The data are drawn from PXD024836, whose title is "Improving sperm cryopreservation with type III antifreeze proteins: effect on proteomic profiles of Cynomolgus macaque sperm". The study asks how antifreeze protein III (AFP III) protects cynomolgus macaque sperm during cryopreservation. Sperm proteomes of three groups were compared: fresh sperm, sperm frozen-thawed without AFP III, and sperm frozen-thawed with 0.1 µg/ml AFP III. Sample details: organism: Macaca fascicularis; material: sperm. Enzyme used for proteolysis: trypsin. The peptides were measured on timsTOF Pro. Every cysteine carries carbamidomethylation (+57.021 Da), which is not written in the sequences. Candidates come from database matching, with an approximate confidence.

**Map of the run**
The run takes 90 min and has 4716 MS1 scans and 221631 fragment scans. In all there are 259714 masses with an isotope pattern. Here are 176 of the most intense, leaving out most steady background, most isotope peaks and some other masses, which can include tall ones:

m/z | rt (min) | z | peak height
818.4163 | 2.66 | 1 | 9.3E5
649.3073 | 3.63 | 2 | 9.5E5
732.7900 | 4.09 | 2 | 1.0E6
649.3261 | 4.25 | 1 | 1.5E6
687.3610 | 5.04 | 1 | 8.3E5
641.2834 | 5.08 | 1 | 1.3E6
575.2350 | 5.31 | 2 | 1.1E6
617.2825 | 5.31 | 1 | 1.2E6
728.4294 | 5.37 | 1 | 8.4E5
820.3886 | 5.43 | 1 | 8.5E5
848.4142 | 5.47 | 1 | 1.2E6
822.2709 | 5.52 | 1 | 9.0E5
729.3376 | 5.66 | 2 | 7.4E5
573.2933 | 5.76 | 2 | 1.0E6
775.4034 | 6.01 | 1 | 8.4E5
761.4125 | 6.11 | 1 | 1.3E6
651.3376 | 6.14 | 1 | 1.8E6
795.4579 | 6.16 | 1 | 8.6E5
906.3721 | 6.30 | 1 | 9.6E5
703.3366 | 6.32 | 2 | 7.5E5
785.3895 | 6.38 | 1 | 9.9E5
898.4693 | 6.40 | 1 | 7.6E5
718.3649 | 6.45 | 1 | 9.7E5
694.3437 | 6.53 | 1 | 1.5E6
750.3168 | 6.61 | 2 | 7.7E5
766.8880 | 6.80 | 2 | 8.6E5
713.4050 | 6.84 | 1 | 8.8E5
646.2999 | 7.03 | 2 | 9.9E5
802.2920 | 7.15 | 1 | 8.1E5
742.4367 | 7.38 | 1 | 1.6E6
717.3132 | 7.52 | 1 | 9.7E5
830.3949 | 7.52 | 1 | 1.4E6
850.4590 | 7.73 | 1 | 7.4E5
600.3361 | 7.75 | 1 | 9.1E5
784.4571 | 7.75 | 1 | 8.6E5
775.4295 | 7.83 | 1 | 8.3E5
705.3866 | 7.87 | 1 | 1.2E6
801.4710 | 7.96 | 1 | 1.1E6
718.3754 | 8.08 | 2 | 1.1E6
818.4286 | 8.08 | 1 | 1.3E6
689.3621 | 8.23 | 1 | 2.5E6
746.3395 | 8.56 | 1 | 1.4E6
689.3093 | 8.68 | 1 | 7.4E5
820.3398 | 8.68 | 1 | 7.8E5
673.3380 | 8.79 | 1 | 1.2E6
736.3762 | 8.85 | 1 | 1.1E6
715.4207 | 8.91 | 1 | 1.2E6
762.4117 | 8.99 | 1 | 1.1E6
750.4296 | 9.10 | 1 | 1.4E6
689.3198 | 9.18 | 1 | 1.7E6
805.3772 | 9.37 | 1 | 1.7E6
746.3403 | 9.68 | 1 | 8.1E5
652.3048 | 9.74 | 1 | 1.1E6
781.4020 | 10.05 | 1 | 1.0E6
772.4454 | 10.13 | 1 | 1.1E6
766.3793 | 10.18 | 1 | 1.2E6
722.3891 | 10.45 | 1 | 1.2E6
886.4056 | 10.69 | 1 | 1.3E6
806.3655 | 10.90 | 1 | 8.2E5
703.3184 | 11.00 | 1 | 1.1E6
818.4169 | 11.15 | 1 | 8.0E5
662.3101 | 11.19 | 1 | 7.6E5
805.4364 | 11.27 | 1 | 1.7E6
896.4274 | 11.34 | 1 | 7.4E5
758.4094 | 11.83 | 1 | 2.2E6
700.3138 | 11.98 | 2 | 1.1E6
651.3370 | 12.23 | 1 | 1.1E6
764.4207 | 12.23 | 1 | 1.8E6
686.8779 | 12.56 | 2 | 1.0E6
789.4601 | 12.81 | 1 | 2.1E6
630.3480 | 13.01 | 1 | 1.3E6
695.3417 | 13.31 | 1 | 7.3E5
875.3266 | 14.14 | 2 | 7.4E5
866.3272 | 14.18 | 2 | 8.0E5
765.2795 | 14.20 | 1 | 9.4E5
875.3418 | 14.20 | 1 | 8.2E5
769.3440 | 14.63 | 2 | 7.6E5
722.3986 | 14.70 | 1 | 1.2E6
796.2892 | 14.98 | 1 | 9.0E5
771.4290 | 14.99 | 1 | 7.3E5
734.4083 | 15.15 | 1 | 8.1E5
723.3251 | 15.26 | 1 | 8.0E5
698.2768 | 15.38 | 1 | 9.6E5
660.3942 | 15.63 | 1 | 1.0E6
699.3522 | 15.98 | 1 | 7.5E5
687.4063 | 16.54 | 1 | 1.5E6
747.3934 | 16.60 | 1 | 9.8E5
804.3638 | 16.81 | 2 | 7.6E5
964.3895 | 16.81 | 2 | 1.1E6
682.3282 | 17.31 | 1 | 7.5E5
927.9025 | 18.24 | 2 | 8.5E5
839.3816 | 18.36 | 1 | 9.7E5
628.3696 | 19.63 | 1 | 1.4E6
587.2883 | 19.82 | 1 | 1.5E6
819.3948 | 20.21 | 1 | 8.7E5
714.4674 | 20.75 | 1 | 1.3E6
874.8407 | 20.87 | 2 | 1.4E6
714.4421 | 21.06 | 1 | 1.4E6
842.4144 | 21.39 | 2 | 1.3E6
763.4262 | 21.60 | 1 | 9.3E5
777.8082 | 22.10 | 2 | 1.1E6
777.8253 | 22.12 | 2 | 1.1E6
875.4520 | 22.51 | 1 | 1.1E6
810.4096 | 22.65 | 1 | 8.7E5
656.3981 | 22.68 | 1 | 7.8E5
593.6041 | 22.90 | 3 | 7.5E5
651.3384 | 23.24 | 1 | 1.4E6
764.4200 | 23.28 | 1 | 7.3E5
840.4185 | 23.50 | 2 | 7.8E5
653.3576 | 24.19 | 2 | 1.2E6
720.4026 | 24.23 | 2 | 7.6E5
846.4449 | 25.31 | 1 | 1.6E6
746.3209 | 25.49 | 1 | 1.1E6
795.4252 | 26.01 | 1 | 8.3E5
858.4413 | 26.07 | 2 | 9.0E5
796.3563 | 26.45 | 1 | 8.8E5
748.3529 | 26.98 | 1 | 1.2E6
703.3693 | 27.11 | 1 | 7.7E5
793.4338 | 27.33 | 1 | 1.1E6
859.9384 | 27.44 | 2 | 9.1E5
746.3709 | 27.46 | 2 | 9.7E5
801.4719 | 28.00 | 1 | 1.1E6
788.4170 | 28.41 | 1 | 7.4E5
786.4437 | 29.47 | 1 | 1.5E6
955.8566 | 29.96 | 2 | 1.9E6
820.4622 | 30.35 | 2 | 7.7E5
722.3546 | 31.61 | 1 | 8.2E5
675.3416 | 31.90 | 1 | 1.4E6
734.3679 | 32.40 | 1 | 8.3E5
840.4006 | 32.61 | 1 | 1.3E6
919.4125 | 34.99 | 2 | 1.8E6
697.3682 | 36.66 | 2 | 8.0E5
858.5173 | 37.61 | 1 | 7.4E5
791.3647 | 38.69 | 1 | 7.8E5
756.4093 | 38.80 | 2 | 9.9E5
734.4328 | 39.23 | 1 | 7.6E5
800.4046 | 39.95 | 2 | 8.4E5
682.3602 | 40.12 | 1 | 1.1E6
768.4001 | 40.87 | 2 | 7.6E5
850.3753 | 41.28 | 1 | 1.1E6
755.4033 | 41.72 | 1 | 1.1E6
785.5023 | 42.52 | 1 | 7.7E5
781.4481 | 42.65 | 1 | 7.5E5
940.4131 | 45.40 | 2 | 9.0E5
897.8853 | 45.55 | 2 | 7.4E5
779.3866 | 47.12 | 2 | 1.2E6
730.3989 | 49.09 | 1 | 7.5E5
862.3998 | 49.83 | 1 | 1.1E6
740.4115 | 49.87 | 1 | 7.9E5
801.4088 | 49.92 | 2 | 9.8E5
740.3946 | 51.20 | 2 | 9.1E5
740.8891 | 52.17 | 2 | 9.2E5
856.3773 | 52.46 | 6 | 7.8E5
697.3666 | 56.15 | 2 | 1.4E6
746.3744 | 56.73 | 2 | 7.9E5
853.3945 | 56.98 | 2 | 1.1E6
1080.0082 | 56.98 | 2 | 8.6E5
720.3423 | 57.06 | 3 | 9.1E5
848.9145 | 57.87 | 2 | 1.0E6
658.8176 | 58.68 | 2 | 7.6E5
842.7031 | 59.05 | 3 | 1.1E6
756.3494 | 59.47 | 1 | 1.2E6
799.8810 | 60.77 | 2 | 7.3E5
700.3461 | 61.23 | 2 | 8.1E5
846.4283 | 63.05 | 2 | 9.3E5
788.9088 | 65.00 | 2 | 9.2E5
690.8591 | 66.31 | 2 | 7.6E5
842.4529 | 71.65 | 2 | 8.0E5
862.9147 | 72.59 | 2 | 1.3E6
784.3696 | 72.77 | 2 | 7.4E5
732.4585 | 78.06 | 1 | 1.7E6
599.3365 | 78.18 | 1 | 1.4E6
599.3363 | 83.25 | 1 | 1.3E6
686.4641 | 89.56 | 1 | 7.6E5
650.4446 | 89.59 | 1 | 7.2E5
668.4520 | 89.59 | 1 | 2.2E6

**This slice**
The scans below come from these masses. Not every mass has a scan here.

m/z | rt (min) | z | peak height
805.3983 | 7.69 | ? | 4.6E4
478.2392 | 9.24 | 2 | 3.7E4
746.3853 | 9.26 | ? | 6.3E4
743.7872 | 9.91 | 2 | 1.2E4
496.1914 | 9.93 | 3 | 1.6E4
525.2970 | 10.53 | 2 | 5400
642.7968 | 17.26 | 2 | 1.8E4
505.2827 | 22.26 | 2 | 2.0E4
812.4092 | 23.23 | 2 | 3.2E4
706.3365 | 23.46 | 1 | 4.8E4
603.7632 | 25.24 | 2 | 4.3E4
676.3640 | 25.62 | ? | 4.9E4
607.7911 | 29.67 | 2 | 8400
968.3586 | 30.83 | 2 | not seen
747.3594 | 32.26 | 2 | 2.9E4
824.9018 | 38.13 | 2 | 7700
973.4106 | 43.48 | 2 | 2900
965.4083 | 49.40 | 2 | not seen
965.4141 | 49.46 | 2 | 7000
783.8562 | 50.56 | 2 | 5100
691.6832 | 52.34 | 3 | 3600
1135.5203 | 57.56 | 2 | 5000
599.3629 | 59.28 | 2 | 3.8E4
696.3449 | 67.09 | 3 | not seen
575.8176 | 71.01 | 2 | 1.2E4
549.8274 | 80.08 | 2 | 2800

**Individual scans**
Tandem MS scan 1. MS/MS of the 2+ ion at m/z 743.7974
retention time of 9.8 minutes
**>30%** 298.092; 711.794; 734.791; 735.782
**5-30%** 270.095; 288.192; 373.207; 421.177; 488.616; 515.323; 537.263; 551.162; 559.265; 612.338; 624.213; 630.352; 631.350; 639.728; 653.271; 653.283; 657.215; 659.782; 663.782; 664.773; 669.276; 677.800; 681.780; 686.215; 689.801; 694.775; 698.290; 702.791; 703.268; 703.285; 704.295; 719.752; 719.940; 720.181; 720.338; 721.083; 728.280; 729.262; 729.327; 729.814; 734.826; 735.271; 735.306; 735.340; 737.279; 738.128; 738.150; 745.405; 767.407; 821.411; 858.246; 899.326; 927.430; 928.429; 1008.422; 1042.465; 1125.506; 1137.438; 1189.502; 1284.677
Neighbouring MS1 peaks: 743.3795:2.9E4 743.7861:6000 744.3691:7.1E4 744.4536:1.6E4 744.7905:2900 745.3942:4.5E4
Peptide: CHM[Oxidation]DCHDLLNR, probability 0.99
Fragment ions: {"270.095": "a2", "298.092": "b2", "515.323": "y4", "612.338": "y5-H2O", "630.352": "y5", "663.782": "y10 2+", "711.794": "prec-CH4SO 2+", "720.181": "b5", "734.791": "prec-H2O 2+", "735.271": "prec-NH3 2+", "767.407": "y6", "927.430": "y7", "1042.465": "y8", "1189.502": "y9"}

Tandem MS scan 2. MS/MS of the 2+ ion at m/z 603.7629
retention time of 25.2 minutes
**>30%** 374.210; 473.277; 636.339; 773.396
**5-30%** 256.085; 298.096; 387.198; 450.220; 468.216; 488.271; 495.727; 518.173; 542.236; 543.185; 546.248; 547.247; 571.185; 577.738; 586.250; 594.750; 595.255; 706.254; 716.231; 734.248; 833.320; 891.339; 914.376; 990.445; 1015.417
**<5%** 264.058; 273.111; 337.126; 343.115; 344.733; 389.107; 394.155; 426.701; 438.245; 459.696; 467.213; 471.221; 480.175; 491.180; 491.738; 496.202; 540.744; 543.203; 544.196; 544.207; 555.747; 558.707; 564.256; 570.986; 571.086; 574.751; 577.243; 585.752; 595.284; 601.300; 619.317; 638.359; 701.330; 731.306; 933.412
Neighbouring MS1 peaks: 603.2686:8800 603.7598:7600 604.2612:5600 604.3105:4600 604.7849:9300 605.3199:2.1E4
Peptide: DTGCHYVGAAR, probability 0.99
Fragment ions: {"298.096": "CH internal", "374.210": "y4", "387.198": "y7 2+", "467.213": "y8 2+", "473.277": "y5", "495.727": "y9 2+", "518.173": "GCHY internal", "546.248": "y10 2+", "571.185": "b5", "619.317": "y6-NH3", "636.339": "y6", "706.254": "a6", "716.231": "b6-H2O", "734.248": "b6", "773.396": "y7", "833.320": "b7", "990.445": "y9"}

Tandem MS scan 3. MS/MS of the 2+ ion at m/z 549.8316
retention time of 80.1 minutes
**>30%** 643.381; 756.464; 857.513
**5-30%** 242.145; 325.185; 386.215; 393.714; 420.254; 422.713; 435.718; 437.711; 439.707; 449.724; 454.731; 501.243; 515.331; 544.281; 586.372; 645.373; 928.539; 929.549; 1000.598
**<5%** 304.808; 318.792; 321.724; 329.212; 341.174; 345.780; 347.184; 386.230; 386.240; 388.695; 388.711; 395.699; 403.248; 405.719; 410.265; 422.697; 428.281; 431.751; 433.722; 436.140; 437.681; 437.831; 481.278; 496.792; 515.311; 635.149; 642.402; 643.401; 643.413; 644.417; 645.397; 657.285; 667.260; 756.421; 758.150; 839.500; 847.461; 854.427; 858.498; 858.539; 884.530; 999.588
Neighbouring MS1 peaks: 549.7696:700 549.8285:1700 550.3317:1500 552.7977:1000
Peptide: VAATLGAILNR, probability 0.99
Fragment ions: {"242.145": "b3", "325.185": "b4-H2O", "420.254": "y8-H2O 2+", "515.331": "y4", "586.372": "y5", "643.381": "y6", "756.464": "y7", "839.500": "y8-H2O", "857.513": "y8", "928.539": "y9", "999.588": "y10"}

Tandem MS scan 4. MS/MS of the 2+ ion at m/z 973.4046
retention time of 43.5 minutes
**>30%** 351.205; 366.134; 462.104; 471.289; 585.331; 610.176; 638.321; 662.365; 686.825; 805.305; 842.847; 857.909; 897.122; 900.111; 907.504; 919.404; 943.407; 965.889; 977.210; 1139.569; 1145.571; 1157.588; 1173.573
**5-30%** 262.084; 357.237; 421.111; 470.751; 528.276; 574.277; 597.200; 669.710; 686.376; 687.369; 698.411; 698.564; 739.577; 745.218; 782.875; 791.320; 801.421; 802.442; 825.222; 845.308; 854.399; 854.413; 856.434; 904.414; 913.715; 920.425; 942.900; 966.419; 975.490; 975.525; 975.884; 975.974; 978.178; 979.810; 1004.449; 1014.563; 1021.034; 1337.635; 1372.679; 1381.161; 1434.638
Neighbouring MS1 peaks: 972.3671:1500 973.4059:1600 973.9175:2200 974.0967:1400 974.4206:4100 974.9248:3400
Peptide: NM[Oxidation]CGMYCSDLLNPNLK, probability 0.75 / NMCGM[Oxidation]YCSDLLNPNLK, probability 0.05
Localization is not certain.
Fragment ions, assuming the first: {"262.084": "b2", "462.104": "b4-NH3", "471.289": "y4", "585.331": "y5", "610.176": "b5", "698.411": "y6", "1173.573": "y10"}

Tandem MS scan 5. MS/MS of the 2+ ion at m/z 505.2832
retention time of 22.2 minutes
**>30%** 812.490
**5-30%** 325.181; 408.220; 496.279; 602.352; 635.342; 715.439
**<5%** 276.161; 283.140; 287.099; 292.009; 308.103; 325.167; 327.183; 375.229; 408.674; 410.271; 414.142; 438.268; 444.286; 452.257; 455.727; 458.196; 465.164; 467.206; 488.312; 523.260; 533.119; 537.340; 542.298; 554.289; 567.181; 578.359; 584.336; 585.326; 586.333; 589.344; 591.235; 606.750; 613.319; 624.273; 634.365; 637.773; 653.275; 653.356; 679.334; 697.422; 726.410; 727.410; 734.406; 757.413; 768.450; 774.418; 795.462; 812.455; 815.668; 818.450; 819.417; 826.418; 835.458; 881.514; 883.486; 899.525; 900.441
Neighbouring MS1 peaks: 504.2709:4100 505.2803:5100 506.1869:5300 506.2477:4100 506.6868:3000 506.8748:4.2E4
Peptide: QS[Dehydrated]PINIVTR, probability 0.90
Fragment ions: {"276.161": "y2", "325.181": "PIN internal", "375.229": "y3", "408.220": "b4", "488.312": "y4", "496.279": "prec-H2O 2+", "584.336": "y5-H2O", "585.326": "y5-NH3", "602.352": "y5", "635.342": "b6", "697.422": "y6-H2O", "715.439": "y6", "734.406": "b7", "795.462": "y7-NH3", "812.490": "y7", "818.450": "b8-NH3", "835.458": "b8", "881.514": "y8"}

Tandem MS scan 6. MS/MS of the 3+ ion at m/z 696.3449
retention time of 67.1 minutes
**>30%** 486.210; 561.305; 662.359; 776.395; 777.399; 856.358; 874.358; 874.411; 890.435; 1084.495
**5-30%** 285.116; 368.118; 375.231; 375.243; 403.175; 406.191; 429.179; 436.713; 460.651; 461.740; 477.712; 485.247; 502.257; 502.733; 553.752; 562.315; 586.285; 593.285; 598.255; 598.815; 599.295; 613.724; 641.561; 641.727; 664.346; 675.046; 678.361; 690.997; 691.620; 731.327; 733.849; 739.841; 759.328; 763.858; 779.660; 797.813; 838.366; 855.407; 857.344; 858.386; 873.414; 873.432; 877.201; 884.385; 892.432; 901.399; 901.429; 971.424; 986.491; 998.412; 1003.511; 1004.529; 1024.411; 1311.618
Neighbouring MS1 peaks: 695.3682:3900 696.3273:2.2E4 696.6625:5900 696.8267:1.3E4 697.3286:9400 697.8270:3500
Peptide: EFHPTFDPLINNTWLSR, probability 0.99
Fragment ions: {"375.231": "y3", "436.713": "y7-H2O 2+", "486.210": "b8 2+", "502.257": "y8 2+", "561.305": "y4", "598.815": "y10-NH3 2+", "599.295": "b10 2+", "662.359": "y5", "759.328": "b6", "763.858": "b13 2+", "776.395": "y6", "856.358": "b7-H2O", "873.414": "y7-NH3", "874.358": "b7", "890.435": "y7", "986.491": "y8-NH3", "1003.511": "y8", "1084.495": "b9", "1311.618": "b11"}

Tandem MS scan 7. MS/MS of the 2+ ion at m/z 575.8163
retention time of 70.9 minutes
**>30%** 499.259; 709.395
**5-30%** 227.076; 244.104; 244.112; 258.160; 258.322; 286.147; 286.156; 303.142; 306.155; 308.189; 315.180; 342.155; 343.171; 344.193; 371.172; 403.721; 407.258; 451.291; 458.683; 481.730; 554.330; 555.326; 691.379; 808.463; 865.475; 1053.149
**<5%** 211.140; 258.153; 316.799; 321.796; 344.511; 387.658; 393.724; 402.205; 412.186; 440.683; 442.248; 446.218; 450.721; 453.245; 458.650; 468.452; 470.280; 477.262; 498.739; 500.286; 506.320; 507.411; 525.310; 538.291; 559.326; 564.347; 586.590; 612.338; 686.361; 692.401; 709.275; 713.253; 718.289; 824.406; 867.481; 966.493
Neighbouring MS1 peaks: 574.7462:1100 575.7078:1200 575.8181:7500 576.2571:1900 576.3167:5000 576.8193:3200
Peptide: VWGVPIPVFH, probability 0.99
Fragment ions: {"258.160": "a2", "286.156": "b2", "303.142": "y2", "315.180": "a3", "343.171": "b3", "344.193": "PVF internal", "402.205": "y3", "407.258": "VPIP internal", "442.248": "b4", "499.259": "y4", "554.330": "PIPVF internal", "612.338": "y5", "709.395": "y6", "808.463": "y7", "865.475": "y8"}

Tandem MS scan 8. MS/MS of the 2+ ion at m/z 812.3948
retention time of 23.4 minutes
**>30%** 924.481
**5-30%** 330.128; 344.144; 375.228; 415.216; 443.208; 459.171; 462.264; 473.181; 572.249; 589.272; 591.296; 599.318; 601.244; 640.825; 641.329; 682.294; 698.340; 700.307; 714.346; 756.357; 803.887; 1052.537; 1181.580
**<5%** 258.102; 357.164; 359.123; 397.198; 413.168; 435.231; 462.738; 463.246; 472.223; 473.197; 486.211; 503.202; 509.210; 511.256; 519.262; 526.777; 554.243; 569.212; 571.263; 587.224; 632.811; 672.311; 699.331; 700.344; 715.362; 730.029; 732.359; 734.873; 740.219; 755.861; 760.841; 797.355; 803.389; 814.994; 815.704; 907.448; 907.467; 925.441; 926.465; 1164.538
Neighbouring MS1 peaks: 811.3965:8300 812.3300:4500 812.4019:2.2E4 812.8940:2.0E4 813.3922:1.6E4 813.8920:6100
Peptide: LDDVEQPLDHSSLR, probability 0.99
Fragment ions: {"330.128": "DDV internal", "344.144": "b3", "375.228": "y3", "415.216": "a4", "443.208": "b4", "459.171": "DDVE internal", "462.264": "y4", "462.738": "y8 2+", "526.777": "y9 2+", "554.243": "b5-H2O", "572.249": "b5", "591.296": "y10 2+", "599.318": "y5", "640.825": "y11 2+", "641.329": "y11 2+ M+1", "672.311": "a6", "682.294": "b6-H2O", "698.340": "y12 2+", "700.307": "b6", "714.346": "y6", "755.861": "y13 2+", "797.355": "b7", "803.389": "prec-H2O 2+", "803.887": "prec-NH3 2+", "907.467": "y8-NH3", "924.481": "y8", "1052.537": "y9", "1164.538": "y10-NH3", "1181.580": "y10"}

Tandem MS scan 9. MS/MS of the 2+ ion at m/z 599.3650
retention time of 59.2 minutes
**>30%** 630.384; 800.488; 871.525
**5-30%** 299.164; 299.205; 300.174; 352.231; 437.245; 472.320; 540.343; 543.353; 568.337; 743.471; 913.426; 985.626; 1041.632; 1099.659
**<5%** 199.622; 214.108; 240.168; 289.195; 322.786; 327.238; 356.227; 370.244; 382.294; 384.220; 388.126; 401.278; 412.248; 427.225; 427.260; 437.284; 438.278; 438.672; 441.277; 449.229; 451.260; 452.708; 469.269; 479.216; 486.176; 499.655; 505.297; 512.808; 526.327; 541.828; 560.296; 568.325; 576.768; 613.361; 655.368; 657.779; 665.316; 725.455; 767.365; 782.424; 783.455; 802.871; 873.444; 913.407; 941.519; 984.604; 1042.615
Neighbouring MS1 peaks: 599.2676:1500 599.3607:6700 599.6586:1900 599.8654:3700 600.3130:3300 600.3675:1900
Peptide: GRLAGLSAALLR, probability 0.99
Fragment ions: {"401.278": "y3", "427.260": "y9-H2O 2+", "472.320": "y4", "526.327": "y5-NH3", "543.353": "y5", "613.361": "y6-NH3", "630.384": "y6", "725.455": "y7-H2O", "743.471": "y7", "783.455": "y8-NH3", "800.488": "y8", "871.525": "y9", "984.604": "y10"}

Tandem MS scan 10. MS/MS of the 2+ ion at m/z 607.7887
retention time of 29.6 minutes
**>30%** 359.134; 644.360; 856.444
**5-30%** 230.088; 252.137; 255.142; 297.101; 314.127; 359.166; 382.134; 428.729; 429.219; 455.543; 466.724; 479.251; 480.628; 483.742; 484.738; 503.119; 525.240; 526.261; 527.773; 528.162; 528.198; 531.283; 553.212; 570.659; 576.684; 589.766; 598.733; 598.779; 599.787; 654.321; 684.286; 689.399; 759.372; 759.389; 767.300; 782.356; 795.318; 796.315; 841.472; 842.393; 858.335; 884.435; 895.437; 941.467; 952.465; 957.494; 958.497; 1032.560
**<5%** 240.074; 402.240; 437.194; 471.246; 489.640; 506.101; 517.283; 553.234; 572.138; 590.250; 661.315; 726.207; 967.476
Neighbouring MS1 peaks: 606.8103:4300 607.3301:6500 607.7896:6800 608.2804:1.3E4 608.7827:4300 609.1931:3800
Peptide: CPTPDLENIR, probability 0.99
Fragment ions: {"240.074": "b2-H2O", "359.134": "b3", "402.240": "y3", "428.729": "y7 2+", "479.251": "y8 2+", "527.773": "y9 2+", "531.283": "y4", "598.779": "prec-H2O 2+", "644.360": "y5", "684.286": "b6", "759.389": "y6", "795.318": "b7-H2O", "856.444": "y7", "957.494": "y8", "958.497": "y8 M+1"}

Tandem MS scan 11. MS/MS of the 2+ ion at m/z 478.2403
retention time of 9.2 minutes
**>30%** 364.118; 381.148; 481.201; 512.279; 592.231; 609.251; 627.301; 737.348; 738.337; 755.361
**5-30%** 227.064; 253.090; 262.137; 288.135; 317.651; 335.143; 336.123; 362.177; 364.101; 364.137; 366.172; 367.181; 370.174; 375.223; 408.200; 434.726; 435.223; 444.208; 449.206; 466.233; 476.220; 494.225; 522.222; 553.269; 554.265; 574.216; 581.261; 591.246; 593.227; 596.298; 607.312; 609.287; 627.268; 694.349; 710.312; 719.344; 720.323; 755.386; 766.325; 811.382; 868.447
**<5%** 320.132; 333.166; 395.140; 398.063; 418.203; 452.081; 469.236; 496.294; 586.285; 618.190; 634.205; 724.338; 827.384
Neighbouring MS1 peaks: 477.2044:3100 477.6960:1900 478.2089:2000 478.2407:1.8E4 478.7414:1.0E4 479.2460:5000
Peptide: SLQDHLDK, probability 0.99
Fragment ions: {"253.090": "DH internal", "262.137": "y2", "366.172": "DHL internal", "375.223": "y3", "381.148": "QDH internal", "434.726": "y7 2+", "444.208": "b4", "469.236": "prec-H2O 2+", "481.201": "DHLD internal", "512.279": "y4", "553.269": "a5", "581.261": "b5", "609.287": "y5-H2O", "627.301": "y5", "694.349": "b6", "737.348": "y6-H2O", "738.337": "y6-NH3", "755.361": "y6", "868.447": "y7"}

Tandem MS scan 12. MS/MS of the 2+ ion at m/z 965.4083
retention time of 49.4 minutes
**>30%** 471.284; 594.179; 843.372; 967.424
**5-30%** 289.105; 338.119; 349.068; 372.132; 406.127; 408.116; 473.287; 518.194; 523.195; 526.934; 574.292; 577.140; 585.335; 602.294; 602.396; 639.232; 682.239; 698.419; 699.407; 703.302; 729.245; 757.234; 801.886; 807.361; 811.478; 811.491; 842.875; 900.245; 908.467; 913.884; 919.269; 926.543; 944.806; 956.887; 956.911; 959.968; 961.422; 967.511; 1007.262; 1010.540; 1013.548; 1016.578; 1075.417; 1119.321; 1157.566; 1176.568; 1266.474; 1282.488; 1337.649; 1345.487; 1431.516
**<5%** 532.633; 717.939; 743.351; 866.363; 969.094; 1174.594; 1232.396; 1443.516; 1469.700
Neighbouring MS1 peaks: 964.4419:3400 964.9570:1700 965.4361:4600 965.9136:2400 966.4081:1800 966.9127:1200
Peptide: NMCGMYCSDLLNPNLK, probability 0.99
Fragment ions: {"406.127": "b3", "471.284": "y4", "577.140": "b5-NH3", "585.335": "y5", "594.179": "b5", "698.419": "y6", "729.245": "a6", "757.234": "b6", "811.491": "y7", "842.875": "y14 2+", "900.245": "b7-NH3", "926.543": "y8", "956.911": "prec-NH3 2+", "1013.548": "y9", "1119.321": "b9", "1232.396": "b10", "1345.487": "b11"}

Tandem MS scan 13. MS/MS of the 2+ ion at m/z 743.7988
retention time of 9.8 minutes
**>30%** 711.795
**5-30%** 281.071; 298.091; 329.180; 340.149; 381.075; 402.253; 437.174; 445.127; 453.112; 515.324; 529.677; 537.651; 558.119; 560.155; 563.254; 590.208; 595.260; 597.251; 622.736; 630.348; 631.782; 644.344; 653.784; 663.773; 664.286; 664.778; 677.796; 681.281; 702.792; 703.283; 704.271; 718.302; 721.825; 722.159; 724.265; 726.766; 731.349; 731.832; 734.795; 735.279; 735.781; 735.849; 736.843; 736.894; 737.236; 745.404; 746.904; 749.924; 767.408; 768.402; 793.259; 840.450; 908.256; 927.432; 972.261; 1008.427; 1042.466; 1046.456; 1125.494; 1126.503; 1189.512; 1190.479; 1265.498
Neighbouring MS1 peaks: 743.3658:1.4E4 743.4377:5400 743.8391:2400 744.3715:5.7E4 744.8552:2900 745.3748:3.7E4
The same precursor as scan 1 and at about the same time. The peaks in common include scan 1's b2, y4, y5, y6, y7, y8, y9 and y10 2+.
Peptide: CHM[Oxidation]DCHDLLNR, probability 0.99
Fragment ions: {"298.091": "b2", "402.253": "y3", "445.127": "b3", "515.324": "y4", "560.155": "b4", "563.254": "y9-CH4SO 2+", "595.260": "y9 2+", "630.348": "y5", "631.782": "y10-CH4SO 2+", "663.773": "y10 2+", "711.795": "prec-CH4SO 2+", "734.795": "prec-H2O 2+", "735.279": "prec-NH3 2+", "735.781": "prec-NH3 2+ M+1", "767.408": "y6", "927.432": "y7", "972.261": "b7", "1042.466": "y8", "1125.494": "y9-CH4SO", "1189.512": "y9"}

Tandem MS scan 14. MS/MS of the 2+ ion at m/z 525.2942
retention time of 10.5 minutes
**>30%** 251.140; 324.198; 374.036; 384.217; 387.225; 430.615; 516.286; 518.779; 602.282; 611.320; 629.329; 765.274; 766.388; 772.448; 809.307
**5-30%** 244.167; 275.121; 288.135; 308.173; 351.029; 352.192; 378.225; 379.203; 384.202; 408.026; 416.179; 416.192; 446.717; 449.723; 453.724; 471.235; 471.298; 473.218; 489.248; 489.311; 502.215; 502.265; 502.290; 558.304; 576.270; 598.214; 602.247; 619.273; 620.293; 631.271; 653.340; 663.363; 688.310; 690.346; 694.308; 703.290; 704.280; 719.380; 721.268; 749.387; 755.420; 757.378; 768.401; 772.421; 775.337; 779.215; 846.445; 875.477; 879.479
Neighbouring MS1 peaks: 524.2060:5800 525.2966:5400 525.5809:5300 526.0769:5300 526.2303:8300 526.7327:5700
Peptide: GLLHHLTMK, probability 0.70
Fragment ions: {"379.203": "y3", "516.286": "prec-H2O 2+", "558.304": "b5", "611.320": "y5-H2O", "629.329": "y5", "749.387": "y6-NH3", "766.388": "y6", "772.448": "b7", "879.479": "y7"}

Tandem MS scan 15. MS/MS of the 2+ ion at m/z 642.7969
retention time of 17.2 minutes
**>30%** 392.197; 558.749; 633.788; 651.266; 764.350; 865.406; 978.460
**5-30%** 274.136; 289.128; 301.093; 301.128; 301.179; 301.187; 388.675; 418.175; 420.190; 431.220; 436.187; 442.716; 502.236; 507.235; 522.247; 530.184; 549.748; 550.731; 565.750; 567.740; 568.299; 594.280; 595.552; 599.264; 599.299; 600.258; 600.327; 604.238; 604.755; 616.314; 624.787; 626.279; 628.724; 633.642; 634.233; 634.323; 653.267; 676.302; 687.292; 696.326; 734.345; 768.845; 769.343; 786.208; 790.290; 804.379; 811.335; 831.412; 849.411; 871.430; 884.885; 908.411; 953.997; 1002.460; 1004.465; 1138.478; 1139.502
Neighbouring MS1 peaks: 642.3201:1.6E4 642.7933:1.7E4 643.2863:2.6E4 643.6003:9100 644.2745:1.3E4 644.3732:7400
Peptide: PANHTISQECK, probability 0.99
Fragment ions: {"289.128": "y2-H2O", "392.197": "a4", "418.175": "y3-H2O", "420.190": "b4", "436.187": "y3", "549.748": "y9-H2O 2+", "558.749": "y9 2+", "594.280": "y10 2+", "616.314": "b6-H2O", "633.788": "prec-H2O 2+", "634.233": "y5-NH3", "634.323": "b6", "651.266": "y5", "764.350": "y6", "831.412": "b8-H2O", "849.411": "b8", "865.406": "y7", "978.460": "b9", "1002.460": "y8", "1138.478": "b10"}

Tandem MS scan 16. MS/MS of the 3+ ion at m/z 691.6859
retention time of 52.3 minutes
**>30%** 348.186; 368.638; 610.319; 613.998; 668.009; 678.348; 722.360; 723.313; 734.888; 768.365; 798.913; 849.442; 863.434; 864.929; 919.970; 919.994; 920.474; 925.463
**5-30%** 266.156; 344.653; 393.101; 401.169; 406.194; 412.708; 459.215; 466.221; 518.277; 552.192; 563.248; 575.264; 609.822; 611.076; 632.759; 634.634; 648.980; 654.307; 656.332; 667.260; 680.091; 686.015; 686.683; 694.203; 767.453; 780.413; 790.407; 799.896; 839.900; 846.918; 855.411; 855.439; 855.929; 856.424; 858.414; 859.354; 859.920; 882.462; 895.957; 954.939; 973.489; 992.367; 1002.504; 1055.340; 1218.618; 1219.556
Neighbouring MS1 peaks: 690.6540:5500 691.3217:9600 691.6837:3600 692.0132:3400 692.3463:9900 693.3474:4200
Peptide: AYLEQLHGQHEAWLLHK, probability 0.65 / AYLEQLHGQHEAWLIHK, probability 0.25
The I/L forms fit the peaks equally well.
Fragment ions, assuming the first: {"348.186": "b3", "406.194": "YLE internal", "459.215": "b4-H2O", "609.822": "y10 2+", "668.009": "y16 3+", "678.348": "y11 2+", "686.015": "prec-NH3 3+", "734.888": "y12 2+", "767.453": "y6", "790.407": "y13-NH3 2+", "798.913": "y13 2+", "855.439": "b7", "863.434": "y14 2+", "919.994": "y15 2+", "1218.618": "y10"}

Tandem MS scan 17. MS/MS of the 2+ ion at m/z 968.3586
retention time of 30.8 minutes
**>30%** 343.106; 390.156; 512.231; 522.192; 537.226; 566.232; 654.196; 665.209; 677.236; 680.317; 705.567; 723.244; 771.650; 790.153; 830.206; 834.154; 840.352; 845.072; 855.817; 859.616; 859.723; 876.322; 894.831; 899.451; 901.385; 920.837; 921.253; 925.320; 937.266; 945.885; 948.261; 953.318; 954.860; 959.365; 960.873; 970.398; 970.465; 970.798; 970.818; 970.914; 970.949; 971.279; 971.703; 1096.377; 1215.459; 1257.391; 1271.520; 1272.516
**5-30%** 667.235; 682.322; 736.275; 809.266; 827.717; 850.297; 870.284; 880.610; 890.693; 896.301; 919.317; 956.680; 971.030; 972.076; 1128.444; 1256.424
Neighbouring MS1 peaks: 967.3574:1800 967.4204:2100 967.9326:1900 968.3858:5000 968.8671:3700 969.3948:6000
Peptide: PEYCDGSSAECPADSYK, probability 0.85
Fragment ions: {"390.156": "b3", "512.231": "y4", "566.232": "y5-NH3", "665.209": "b5", "680.317": "y6", "809.266": "b7", "840.352": "y7", "896.301": "b8", "959.365": "prec-H2O 2+", "1096.377": "b10", "1256.424": "b11", "1271.520": "y12", "1272.516": "y12 M+1"}

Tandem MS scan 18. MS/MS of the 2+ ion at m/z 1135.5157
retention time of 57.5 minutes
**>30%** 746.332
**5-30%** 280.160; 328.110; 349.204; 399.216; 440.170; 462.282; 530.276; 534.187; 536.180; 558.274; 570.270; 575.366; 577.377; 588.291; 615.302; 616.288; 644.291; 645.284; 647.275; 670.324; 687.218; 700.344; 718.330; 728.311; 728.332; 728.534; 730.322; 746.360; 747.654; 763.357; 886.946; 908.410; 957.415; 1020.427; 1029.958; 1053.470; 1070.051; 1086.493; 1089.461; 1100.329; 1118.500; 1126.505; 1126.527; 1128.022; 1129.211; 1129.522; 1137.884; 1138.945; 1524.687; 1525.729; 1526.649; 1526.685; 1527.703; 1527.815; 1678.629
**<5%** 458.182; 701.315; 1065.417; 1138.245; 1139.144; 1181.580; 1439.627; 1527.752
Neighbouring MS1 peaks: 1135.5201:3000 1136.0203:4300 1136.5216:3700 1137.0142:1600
Peptide: VLEDTGMPMDDEQYALLTTK, probability 0.90
Fragment ions: {"349.204": "y3", "462.282": "y4", "530.276": "a5", "558.274": "b5", "575.366": "y5", "615.302": "b6", "728.332": "b7-H2O", "746.332": "b7", "1020.427": "y18-H2O 2+", "1089.461": "b10", "1126.527": "prec-H2O 2+", "1181.580": "y10", "1524.687": "y13", "1678.629": "b15-NH3"}

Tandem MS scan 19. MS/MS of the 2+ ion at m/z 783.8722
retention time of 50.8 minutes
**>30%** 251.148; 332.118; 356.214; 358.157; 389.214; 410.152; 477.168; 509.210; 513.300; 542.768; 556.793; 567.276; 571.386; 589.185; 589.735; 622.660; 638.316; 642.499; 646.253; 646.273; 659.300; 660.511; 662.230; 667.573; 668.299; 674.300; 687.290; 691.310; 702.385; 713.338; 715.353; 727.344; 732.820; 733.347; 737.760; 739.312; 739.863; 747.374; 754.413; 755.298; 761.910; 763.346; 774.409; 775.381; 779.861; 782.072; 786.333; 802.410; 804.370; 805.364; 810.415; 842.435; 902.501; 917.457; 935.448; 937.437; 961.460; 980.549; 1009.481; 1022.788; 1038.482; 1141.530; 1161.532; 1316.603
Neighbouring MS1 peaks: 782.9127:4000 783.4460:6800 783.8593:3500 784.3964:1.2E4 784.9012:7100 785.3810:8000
Peptide: IHPEEDVQIQACK, probability 0.60
Fragment ions: {"251.148": "b2", "747.374": "y6", "961.460": "y8", "1316.603": "y11"}

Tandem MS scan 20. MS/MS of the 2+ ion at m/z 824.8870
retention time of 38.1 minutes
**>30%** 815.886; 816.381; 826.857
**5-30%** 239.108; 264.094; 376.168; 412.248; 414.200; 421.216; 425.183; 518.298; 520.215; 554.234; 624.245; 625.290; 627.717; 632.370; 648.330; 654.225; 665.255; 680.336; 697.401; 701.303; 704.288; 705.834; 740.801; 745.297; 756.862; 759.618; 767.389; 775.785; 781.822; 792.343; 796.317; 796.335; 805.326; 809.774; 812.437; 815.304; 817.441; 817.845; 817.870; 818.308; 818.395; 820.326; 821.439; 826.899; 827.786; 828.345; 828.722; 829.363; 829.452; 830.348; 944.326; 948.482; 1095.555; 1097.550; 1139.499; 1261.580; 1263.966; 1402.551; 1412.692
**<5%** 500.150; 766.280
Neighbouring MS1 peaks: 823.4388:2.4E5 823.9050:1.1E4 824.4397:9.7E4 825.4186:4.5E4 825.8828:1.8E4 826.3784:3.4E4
Peptide: HTWEFQTSNPVFR, probability 0.80
Fragment ions: {"518.298": "y4", "554.234": "b4", "701.303": "b5", "705.834": "y11 2+", "815.886": "prec-H2O 2+", "816.381": "prec-NH3 2+", "829.363": "b6", "948.482": "y8", "1095.555": "y9"}

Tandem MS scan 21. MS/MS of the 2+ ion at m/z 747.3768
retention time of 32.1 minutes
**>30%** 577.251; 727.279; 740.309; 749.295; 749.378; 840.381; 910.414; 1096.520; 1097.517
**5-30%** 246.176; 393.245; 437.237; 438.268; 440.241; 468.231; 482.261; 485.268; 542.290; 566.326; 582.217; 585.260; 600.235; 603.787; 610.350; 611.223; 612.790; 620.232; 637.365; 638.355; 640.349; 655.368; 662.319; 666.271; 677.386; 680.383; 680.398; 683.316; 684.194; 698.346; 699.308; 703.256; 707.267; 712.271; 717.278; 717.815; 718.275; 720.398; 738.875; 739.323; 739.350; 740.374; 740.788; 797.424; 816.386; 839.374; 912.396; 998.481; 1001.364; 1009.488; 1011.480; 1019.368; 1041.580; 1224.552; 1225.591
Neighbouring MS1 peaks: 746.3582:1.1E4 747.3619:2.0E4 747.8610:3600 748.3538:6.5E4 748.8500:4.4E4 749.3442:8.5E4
Peptide: LGVQSVAVYSEADR, probability 0.99
Fragment ions: {"468.231": "b5-NH3", "485.268": "b5", "566.326": "b6-H2O", "577.251": "y5", "603.787": "y11-H2O 2+", "612.790": "y11 2+", "637.365": "b7-H2O", "638.355": "b7-NH3", "655.368": "b7", "662.319": "y12 2+", "738.875": "prec-NH3 2+", "740.309": "y6", "839.374": "y7", "910.414": "y8", "1009.488": "y9", "1096.520": "y10", "1097.517": "y10 M+1", "1224.552": "y11"}

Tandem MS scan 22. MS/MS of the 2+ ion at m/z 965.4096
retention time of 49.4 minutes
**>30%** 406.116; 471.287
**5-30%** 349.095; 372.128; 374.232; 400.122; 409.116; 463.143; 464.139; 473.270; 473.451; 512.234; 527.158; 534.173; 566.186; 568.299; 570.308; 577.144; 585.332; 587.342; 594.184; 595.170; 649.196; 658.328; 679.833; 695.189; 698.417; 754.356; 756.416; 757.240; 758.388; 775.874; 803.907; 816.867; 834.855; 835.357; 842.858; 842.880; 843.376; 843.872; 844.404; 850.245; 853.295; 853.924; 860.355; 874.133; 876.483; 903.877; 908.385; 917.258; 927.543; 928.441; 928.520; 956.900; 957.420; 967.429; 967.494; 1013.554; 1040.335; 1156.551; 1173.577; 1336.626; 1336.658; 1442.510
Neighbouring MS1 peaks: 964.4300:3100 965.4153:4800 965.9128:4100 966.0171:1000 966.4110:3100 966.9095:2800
Same precursor as scan 12 and at about the same time. Shared peaks include that scan's b3, b5, b6, y4, y5, y6, y9 and y14 2+.
Peptide: NMCGMYCSDLLNPNLK, probability 0.99
Fragment ions: {"349.095": "MCG internal", "374.232": "y3", "406.116": "b3", "463.143": "b4", "471.287": "y4", "566.186": "a5", "568.299": "y5-NH3", "577.144": "b5-NH3", "585.332": "y5", "594.184": "b5", "698.417": "y6", "754.356": "y13-NH3 2+", "757.240": "b6", "842.880": "y14 2+", "908.385": "y15 2+", "917.258": "b7", "956.900": "prec-NH3 2+", "1013.554": "y9", "1156.551": "y10-NH3", "1173.577": "y10", "1336.658": "y11", "1442.510": "b12-NH3"}

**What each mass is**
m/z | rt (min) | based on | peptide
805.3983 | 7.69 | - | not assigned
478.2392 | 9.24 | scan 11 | SLQDHLDK
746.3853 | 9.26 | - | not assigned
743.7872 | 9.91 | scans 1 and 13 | CHM[Oxidation]DCHDLLNR
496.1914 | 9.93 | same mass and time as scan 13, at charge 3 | CHM[Oxidation]DCHDLLNR
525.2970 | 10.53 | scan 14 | GLLHHLTMK (uncertain)
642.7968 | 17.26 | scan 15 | PANHTISQECK
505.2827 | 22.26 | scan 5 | QS[Dehydrated]PINIVTR
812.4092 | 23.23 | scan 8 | LDDVEQPLDHSSLR
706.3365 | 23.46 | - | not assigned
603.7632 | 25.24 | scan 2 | DTGCHYVGAAR
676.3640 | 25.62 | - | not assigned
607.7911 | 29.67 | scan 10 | CPTPDLENIR
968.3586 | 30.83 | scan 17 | PEYCDGSSAECPADSYK
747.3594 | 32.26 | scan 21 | LGVQSVAVYSEADR
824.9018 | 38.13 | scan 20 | HTWEFQTSNPVFR (uncertain)
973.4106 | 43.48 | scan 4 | NM[Oxidation]CGMYCSDLLNPNLK (uncertain)
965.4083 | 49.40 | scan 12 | NMCGMYCSDLLNPNLK
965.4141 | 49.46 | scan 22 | NMCGMYCSDLLNPNLK
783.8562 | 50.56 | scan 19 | IHPEEDVQIQACK (uncertain)
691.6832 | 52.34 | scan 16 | AYLEQLHGQHEAWLLHK (I or L uncertain)
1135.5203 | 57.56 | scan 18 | VLEDTGMPMDDEQYALLTTK
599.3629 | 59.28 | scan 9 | GRLAGLSAALLR
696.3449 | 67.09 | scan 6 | EFHPTFDPLINNTWLSR
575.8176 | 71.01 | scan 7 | VWGVPIPVFH
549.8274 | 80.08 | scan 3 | VAATLGAILNR